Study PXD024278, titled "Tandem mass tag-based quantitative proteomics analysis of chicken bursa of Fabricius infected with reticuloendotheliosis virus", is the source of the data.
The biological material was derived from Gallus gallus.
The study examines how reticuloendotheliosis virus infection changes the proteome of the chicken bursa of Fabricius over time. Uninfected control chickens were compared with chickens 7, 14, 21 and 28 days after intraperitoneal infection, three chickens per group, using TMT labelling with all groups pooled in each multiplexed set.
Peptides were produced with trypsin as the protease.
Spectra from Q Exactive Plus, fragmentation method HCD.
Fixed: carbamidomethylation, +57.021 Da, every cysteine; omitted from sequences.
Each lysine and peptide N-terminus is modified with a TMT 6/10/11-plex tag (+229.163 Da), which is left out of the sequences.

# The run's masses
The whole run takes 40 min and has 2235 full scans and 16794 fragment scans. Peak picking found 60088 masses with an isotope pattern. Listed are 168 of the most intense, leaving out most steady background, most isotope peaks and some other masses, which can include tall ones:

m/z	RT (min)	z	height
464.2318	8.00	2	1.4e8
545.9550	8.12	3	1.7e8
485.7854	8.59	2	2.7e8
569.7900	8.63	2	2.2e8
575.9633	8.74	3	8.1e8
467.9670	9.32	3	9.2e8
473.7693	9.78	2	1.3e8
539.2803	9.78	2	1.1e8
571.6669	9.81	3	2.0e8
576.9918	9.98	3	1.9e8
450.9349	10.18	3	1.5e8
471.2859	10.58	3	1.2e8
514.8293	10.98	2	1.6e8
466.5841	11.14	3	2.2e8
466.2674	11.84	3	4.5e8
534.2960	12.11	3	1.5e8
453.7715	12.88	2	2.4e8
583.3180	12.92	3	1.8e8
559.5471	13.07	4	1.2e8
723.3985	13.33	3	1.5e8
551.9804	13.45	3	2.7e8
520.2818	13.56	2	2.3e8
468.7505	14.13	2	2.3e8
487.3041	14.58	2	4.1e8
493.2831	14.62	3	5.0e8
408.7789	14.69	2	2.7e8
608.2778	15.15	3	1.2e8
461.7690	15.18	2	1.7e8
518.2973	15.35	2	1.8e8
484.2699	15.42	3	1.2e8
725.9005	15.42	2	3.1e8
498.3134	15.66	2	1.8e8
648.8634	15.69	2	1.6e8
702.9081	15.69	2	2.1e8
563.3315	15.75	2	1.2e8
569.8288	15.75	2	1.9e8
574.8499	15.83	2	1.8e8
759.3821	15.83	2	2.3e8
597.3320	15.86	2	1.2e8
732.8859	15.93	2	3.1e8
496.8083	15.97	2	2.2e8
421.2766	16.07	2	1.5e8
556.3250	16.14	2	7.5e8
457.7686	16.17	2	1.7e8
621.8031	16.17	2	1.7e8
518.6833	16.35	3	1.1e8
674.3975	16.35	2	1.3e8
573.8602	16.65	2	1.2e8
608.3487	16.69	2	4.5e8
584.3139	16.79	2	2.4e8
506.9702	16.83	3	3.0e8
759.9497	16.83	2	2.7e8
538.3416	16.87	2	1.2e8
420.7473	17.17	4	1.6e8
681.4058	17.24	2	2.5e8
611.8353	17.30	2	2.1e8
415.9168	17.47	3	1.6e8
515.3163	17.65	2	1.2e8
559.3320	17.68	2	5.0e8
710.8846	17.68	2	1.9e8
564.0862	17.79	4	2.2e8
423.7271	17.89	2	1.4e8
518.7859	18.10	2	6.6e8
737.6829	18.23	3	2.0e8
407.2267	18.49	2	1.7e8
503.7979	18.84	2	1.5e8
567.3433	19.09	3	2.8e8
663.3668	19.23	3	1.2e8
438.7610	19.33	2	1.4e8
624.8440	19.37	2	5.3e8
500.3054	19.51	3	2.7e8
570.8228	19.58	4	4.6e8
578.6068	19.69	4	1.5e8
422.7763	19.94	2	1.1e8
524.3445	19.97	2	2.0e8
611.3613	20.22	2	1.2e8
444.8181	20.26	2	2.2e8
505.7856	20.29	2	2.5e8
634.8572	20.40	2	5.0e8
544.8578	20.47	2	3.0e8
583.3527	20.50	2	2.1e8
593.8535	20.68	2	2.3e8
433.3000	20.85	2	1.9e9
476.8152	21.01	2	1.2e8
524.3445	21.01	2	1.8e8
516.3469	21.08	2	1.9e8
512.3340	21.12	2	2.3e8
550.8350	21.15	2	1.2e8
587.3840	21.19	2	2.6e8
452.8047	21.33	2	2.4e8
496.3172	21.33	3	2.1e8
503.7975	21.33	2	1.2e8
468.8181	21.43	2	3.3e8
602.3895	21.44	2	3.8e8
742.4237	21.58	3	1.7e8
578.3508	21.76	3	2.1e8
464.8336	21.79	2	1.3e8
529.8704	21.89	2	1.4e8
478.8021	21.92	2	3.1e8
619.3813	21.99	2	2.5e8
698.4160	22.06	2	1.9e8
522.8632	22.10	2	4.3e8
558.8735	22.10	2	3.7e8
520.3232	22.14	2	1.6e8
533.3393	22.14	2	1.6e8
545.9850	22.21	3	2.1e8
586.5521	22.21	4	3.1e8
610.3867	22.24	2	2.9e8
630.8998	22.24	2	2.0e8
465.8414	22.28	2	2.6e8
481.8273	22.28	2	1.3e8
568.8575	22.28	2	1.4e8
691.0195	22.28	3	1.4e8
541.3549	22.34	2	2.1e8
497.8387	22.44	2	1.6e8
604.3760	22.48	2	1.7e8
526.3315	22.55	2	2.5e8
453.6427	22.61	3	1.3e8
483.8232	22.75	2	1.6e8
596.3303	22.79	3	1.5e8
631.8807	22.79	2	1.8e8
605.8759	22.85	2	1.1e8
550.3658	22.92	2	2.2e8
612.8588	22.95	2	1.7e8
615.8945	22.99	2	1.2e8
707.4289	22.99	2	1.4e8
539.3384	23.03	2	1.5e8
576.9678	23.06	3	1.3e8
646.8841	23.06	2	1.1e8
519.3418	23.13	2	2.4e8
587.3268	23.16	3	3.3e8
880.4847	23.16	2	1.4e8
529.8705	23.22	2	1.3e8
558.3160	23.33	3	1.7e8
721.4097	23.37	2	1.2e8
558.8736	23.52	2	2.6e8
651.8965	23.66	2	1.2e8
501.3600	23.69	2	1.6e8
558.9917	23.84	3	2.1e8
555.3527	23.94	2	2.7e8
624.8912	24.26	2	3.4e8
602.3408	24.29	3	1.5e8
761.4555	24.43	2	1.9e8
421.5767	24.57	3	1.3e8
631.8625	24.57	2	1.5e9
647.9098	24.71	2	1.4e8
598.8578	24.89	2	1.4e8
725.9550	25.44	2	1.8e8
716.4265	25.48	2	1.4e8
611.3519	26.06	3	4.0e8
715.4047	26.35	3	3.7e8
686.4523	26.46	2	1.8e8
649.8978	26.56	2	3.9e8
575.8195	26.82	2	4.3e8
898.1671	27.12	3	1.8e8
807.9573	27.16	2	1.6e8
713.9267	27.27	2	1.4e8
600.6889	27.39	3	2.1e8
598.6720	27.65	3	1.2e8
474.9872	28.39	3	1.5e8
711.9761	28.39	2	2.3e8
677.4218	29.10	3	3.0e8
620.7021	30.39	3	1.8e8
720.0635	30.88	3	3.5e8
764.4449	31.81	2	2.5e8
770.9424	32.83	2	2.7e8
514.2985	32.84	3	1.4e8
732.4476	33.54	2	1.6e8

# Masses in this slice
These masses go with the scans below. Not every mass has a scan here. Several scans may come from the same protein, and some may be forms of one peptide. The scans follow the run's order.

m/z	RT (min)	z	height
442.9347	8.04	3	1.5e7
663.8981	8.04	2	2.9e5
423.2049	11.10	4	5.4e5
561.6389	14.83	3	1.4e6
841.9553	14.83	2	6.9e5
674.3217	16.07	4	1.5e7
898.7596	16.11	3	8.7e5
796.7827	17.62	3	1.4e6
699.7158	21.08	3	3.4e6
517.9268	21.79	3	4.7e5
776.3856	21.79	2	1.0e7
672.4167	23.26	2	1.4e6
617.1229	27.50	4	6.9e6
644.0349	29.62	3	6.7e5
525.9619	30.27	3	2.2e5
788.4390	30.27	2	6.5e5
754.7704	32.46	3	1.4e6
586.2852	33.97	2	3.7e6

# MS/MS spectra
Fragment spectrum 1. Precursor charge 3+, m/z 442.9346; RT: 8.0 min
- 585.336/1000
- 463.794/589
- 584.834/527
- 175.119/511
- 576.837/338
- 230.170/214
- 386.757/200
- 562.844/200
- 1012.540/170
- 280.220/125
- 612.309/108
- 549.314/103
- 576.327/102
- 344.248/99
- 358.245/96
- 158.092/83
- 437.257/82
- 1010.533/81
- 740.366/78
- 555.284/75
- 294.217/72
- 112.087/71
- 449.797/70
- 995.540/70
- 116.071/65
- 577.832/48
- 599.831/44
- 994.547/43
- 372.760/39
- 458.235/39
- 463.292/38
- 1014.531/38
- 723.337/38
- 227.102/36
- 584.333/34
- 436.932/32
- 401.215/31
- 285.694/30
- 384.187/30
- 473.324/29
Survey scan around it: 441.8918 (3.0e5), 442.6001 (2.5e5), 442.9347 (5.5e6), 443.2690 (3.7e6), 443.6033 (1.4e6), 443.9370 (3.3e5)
Best match: KQGPGPER
Probability correct: 0.99
Peak assignments:
175.119  y1
401.215  y3
458.235  y4
555.284  y5
612.309  y6
740.366  y7
294.217  b1++
358.245  b2++
386.757  b3++
463.794  b5++
576.837  b7++
158.092  y1-NH3
384.187  y3-NH3
723.337  y7-NH3
436.932  prec-H2O+++
437.257  prec-NH3+++
227.102  int(PE)
112.087  immonium R-NH3
230.170  intact tag

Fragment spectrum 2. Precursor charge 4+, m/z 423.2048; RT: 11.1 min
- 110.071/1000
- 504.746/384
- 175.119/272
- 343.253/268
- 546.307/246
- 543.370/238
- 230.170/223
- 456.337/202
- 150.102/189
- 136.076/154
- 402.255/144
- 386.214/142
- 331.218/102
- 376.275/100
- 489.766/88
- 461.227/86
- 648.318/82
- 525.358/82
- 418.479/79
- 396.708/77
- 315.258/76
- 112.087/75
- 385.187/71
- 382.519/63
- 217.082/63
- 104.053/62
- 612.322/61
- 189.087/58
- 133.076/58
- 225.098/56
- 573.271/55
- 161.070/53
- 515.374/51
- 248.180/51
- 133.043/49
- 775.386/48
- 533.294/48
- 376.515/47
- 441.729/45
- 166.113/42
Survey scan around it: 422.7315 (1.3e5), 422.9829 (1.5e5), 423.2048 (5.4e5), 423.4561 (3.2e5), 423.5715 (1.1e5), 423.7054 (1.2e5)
Best match: TAMDCLHDADRR
Probability correct: 0.99
Peak assignments:
175.119  y1
166.113  y2++
385.187  y6++
441.729  y7++
331.218  b1
402.255  b2
533.294  b3
648.318  b4
104.053  immonium M
110.071  immonium H
112.087  immonium R-NH3
133.043  immonium C(cam)
230.170  intact tag

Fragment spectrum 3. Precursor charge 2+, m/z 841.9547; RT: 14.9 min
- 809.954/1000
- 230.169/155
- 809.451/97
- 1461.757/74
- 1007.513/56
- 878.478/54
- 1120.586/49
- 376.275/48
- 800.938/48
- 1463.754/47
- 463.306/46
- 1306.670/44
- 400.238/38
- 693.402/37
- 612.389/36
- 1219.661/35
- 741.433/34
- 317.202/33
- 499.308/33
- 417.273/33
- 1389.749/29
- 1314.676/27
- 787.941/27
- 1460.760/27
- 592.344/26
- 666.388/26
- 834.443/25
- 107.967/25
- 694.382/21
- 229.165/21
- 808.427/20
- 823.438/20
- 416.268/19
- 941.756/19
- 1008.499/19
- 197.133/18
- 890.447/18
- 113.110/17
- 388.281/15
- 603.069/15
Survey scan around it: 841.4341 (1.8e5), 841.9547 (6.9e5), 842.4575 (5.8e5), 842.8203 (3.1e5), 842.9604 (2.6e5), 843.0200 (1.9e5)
Best match: M[Oxidation]SVIEGQTESK
Probability correct: 0.90
Peak assignments:
376.275  y1
463.306  y2
592.344  y3
693.402  y4
878.478  y6
1007.513  y7
1120.586  y8
1219.661  y9
400.238  b2-CH4SO
499.308  b3-CH4SO
612.389  b4-CH4SO
741.433  b5-CH4SO
809.954  prec-CH4SO++
230.169  intact tag

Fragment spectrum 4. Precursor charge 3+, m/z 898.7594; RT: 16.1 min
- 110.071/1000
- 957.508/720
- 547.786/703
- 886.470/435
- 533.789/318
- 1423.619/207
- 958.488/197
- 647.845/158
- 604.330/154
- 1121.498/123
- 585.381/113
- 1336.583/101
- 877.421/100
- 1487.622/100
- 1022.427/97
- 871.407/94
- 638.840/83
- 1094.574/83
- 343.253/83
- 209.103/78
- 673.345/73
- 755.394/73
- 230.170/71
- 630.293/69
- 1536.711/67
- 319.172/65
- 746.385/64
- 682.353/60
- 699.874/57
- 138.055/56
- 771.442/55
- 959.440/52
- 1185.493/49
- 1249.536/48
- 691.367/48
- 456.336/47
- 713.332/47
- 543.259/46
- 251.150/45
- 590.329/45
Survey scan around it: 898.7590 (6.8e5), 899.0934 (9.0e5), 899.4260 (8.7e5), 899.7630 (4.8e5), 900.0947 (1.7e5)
Best match: LLEGEDAHISSQYSSAM[Oxidation]SSHSGR
Probability correct: 0.99
Peak assignments:
319.172  y3
543.259  y5
630.293  y6
1022.427  y10
1185.493  y11
1487.622  y14
343.253  b1
456.336  b2
585.381  b3
771.442  b5
886.470  b6
957.508  b7
1094.574  b8
547.786  b8++
604.330  b9++
647.845  b10++
691.367  b11++
755.394  b12++
713.332  y7-CH4SO
1121.498  y11-CH4SO
1336.583  y13-CH4SO
1423.619  y14-CH4SO
1536.711  y15-CH4SO
638.840  b10-H2O++
682.353  b11-H2O++
746.385  b12-H2O++
877.421  prec-CH4SO+++
209.103  int(AH)
251.150  int(HI)
110.071  immonium H
230.170  intact tag

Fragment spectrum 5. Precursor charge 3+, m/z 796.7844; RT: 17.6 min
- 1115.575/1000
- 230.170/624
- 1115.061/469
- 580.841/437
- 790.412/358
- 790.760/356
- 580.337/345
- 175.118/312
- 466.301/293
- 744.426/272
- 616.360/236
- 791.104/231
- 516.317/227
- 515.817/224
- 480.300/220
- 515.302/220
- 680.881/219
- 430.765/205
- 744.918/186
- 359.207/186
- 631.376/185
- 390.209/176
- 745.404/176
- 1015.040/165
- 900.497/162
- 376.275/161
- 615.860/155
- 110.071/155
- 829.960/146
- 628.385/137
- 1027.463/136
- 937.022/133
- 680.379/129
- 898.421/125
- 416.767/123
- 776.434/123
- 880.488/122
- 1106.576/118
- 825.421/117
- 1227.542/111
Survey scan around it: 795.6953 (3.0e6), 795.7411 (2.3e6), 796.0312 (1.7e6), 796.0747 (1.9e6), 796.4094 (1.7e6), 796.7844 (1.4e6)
Best match: EGVLTGNPEQKEEAAK selected as M+1
Probability correct: 0.99
Peak assignments:
376.275  y1
776.434  y5
631.376  y7++
744.426  y9++
829.960  y11++
880.488  y12++
937.022  y13++
515.302  b3
628.385  b4
900.497  b7
230.170  intact tag

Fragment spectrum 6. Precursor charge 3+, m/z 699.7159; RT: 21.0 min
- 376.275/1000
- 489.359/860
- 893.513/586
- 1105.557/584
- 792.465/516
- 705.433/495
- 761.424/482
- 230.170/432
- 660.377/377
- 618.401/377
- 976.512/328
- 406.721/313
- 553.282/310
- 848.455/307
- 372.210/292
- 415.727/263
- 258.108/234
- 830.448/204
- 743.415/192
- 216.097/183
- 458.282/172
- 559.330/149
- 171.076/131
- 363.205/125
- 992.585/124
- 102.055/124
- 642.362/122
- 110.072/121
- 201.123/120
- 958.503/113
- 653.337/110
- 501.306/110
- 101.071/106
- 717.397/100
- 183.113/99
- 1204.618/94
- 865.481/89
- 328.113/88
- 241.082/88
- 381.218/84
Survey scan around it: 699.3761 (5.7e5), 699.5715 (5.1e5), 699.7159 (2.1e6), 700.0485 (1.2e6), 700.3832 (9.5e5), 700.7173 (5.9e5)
Best match: IDTTTSQEVTSSELK
Probability correct: 0.99
Peak assignments:
376.275  y1
489.359  y2
618.401  y3
705.433  y4
792.465  y5
893.513  y6
992.585  y7
458.282  b2
559.330  b3
660.377  b4
761.424  b5
848.455  b6
976.512  b7
1105.557  b8
1204.618  b9
642.362  b4-H2O
743.415  b5-H2O
830.448  b6-H2O
958.503  b7-H2O
183.113  int(VT-H2O)
201.123  int(VT)
216.097  int(SQ)
258.108  int(QE)
101.071  immonium Q
102.055  immonium E
230.170  intact tag

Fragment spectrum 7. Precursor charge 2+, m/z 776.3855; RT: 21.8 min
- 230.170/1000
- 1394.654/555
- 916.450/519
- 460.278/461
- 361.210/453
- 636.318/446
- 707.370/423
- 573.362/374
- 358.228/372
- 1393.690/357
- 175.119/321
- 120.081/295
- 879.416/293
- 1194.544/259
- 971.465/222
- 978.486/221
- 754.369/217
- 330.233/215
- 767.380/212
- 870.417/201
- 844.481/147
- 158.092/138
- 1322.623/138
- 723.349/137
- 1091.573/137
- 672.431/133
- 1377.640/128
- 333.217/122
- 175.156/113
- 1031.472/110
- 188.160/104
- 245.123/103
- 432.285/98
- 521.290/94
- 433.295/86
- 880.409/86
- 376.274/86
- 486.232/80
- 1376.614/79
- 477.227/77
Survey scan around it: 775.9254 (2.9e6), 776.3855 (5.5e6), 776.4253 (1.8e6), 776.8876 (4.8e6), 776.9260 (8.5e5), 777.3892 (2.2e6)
Best match: QYDSFTFTASR
Probability correct: 0.99
Peak assignments:
175.119  y1
916.450  y8
1031.472  y9
1194.544  y10
358.228  b1
521.290  b2
636.318  b3
723.349  b4
870.417  b5
971.465  b6
1377.640  b10
158.092  y1-NH3
245.123  y2-NH3
330.233  a1
767.380  prec-H2O++
120.081  immonium F
230.170  intact tag

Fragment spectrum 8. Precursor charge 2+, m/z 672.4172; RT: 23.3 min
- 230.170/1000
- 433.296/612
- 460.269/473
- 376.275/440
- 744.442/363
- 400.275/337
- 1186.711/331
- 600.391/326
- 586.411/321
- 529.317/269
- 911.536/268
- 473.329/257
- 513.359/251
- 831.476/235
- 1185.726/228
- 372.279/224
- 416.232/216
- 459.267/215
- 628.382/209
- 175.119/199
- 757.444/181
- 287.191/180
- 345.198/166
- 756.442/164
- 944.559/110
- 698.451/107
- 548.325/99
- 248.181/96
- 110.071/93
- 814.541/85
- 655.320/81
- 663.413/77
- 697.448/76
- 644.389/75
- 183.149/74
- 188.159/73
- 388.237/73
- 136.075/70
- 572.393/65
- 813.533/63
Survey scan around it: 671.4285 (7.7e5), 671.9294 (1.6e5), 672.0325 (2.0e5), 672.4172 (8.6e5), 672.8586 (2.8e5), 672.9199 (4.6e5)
Best match: GILSPVDGK
Probability correct: 0.99
Peak assignments:
376.275  y1
433.296  y2
548.325  y3
744.442  y5
831.476  y6
944.559  y7
287.191  b1
400.275  b2
513.359  b3
600.391  b4
697.448  b5
911.536  b7
372.279  a2
572.393  a4
663.413  prec-H2O++
230.170  intact tag
Likely co-fragmented peptide: DALVQPLK (2+, m/z 671.43): b2 416.232, b3 529.317, y3 586.411, b4 628.382, b5 756.442, y5 813.533

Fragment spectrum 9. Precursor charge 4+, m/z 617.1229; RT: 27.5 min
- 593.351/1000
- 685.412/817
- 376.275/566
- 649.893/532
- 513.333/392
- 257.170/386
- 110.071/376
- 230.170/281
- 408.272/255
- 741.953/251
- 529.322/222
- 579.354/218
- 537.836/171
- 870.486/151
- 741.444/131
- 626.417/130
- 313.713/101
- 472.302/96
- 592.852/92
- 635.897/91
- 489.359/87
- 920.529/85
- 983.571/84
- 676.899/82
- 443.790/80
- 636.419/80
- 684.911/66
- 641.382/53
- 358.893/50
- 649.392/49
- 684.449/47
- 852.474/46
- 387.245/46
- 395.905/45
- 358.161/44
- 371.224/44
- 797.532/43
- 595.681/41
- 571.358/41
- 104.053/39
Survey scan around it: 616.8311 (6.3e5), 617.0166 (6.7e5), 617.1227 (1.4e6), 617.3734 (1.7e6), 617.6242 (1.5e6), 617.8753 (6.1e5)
Best match: KLDAGNQLALIEDLHK
Probability correct: 0.99
Peak assignments:
376.275  y1
513.333  y2
257.170  y2++
626.417  y3
313.713  y3++
741.444  y4
371.224  y4++
870.486  y5
983.571  y6
408.272  b3++
443.790  b4++
472.302  b5++
529.322  b6++
593.351  b7++
649.893  b8++
685.412  b9++
741.953  b10++
920.529  b13++
852.474  y5-H2O
797.532  b3-H2O
641.382  b8-NH3++
676.899  b9-NH3++
358.161  int(IED)
110.071  immonium H
230.170  intact tag

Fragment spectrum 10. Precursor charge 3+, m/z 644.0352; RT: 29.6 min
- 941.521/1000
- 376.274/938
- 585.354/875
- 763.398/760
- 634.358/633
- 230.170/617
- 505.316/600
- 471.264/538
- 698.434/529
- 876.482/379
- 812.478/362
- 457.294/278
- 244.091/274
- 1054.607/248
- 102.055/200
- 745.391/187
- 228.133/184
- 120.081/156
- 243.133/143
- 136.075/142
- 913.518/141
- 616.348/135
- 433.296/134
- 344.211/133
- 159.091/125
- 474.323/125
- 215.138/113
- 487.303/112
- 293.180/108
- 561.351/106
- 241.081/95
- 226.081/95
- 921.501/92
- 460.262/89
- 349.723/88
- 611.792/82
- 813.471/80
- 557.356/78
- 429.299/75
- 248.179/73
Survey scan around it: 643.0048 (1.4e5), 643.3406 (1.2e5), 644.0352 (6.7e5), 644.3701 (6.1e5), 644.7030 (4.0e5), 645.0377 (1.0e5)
Best match: NLQLNELLEEEK
Probability correct: 0.99
Peak assignments:
376.274  y1
505.316  y2
634.358  y3
763.398  y4
876.482  y5
344.211  b1
457.294  b2
585.354  b3
698.434  b4
812.478  b5
941.521  b6
1054.607  b7
487.303  y2-H2O
616.348  y3-H2O
745.391  y4-H2O
429.299  a2
557.356  a3
215.138  int(EL-CO)
226.081  int(NE-H2O)
228.133  int(LN)
243.133  int(EL)
244.091  int(NE)
102.055  immonium E
230.170  intact tag

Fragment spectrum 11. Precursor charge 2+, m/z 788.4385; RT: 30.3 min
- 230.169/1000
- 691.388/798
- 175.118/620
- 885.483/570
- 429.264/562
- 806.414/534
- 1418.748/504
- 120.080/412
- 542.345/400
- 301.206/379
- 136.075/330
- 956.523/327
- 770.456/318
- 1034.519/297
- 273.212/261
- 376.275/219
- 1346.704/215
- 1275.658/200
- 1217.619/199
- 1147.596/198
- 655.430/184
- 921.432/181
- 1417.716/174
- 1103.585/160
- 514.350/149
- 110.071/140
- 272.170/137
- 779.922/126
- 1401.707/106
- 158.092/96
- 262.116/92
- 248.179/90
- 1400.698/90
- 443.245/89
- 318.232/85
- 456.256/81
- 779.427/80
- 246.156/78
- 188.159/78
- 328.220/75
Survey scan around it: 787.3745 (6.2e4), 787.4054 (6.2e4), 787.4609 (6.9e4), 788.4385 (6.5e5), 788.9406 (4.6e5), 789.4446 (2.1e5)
Best match: AQIIDDAFNLAR
Probability correct: 0.99
Peak assignments:
175.118  y1
246.156  y2
691.388  y6
806.414  y7
921.432  y8
1034.519  y9
1147.596  y10
1275.658  y11
301.206  b1
429.264  b2
542.345  b3
655.430  b4
770.456  b5
885.483  b6
956.523  b7
1103.585  b8
1217.619  b9
158.092  y1-NH3
456.256  y4-NH3
273.212  a1
514.350  a3
779.427  prec-H2O++
779.922  prec-NH3++
262.116  int(FN)
120.080  immonium F
230.169  intact tag

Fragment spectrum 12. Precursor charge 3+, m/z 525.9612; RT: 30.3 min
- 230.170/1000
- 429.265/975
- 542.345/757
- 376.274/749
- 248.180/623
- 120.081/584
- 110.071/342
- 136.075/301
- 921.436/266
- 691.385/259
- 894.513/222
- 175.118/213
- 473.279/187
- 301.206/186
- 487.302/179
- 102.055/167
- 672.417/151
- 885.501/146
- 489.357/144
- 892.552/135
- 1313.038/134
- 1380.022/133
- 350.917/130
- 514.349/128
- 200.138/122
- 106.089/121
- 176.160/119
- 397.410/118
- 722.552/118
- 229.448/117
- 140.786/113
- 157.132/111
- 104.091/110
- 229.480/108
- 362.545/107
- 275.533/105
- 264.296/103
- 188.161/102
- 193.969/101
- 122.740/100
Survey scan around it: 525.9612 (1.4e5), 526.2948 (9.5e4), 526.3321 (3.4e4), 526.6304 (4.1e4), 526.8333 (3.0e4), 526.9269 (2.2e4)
The same neutral mass as scan 11, in a different charge state and at about the same time. Shared peaks include scan 11's b1, b2, b3, y1, y6 and y8.
Best match: AQIIDDAFNLAR
Probability correct: 0.99
Peak assignments:
175.118  y1
473.279  y4
691.385  y6
921.436  y8
301.206  b1
429.265  b2
542.345  b3
514.349  a3
120.081  immonium F
230.170  intact tag

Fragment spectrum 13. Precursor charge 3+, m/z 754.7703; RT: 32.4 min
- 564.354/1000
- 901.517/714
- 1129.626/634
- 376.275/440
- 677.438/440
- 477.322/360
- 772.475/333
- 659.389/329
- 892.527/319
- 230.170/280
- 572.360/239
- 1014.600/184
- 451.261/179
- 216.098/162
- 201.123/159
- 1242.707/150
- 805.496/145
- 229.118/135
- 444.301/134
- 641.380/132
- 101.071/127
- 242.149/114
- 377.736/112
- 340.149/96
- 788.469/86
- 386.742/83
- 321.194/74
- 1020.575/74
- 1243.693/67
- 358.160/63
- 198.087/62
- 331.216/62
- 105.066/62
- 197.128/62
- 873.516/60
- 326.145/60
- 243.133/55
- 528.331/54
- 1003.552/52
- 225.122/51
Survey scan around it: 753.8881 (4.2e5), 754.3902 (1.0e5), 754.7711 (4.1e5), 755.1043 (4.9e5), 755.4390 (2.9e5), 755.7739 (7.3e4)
Best match: TIQSLEIDLQSQLSTK
Probability correct: 0.99
Peak assignments:
376.275  y1
477.322  y2
564.354  y3
677.438  y4
805.496  y5
892.527  y6
331.216  b1
444.301  b2
572.360  b3
659.389  b4
772.475  b5
901.517  b6
1014.600  b7
1129.626  b8
1242.707  b9
788.469  y5-NH3
1003.552  y7-NH3
641.380  b4-H2O
873.516  a6
198.087  int(QS-H2O)
201.123  int(SL)
216.098  int(QS)
225.122  int(LE-H2O)
229.118  int(ID)
242.149  int(IQ)
243.133  int(LE)
340.149  int(EID-H2O)
358.160  int(EID)
101.071  immonium Q
230.170  intact tag

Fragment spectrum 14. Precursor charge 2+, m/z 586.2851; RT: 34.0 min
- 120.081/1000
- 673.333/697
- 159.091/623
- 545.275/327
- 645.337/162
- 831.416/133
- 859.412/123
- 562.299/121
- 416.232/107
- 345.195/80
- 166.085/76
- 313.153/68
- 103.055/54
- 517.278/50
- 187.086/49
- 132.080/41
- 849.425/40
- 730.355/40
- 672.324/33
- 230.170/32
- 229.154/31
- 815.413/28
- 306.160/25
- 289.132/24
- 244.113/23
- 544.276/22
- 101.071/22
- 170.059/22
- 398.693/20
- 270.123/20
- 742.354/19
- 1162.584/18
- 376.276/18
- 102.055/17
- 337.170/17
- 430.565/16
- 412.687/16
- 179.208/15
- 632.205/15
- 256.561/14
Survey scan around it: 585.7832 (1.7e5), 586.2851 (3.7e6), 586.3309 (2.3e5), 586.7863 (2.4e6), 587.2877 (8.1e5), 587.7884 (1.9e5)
Best match: DAEQWFF
Probability correct: 0.99
Peak assignments:
166.085  y1
313.153  y2
345.195  b1
416.232  b2
545.275  b3
673.333  b4
859.412  b5
517.278  a3
645.337  a4
831.416  a5
101.071  immonium Q
102.055  immonium E
120.081  immonium F
159.091  immonium W
230.170  intact tag

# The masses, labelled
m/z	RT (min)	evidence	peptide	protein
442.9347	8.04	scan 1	KQGPGPER	KRT14 (or a close relative)
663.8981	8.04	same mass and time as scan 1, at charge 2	KQGPGPER	KRT14 (or a close relative)
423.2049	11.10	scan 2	TAMDCLHDADRR	AKAP9
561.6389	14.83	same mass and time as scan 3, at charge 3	M[Oxidation]SVIEGQTESK	GCN1
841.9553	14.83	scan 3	M[Oxidation]SVIEGQTESK	GCN1
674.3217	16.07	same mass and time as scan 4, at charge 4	LLEGEDAHISSQYSSAM[Oxidation]SSHSGR	KRT14 (or a close relative)
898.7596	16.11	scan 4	LLEGEDAHISSQYSSAM[Oxidation]SSHSGR	KRT14 (or a close relative)
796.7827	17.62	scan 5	EGVLTGNPEQKEEAAK selected as M+1	GCN1
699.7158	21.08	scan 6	IDTTTSQEVTSSELK	EPB41L3
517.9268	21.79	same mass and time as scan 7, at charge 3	QYDSFTFTASR	TMED7
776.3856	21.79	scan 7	QYDSFTFTASR	TMED7
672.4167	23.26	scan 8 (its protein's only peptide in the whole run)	GILSPVDGK	ZFYVE16 (rests on one peptide)
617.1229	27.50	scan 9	KLDAGNQLALIEDLHK	GCN1
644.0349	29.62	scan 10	NLQLNELLEEEK	AKAP9
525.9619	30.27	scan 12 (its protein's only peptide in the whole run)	AQIIDDAFNLAR	ANPEP (rests on one peptide)
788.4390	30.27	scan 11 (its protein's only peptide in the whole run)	AQIIDDAFNLAR	ANPEP (rests on one peptide)
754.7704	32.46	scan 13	TIQSLEIDLQSQLSTK	KRT14 (or a close relative)
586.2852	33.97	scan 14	DAEQWFF	KRT14 (or a close relative)

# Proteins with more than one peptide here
- Scans 1, 4, 13 and 14: 4 peptides of Keratin, type I cytoskeletal 14 (KRT14, Q6PVZ1). These scans cover residues 147-154, 295-301, 331-346 and 412-434 of its 467 residues.
- Scans 2 and 10: 2 peptides of A-kinase anchoring protein 9 (AKAP9, A0A8V0XKR6). These scans cover residues 3116-3127 and 3295-3306 of its 3947 residues.
- Scans 3, 5 and 9: 3 peptides of GCN1 activator of EIF2AK4 (GCN1, A0A8V0ZCN4). These scans cover residues 499-509, 2222-2237 and 2270-2285 of its 2670 residues.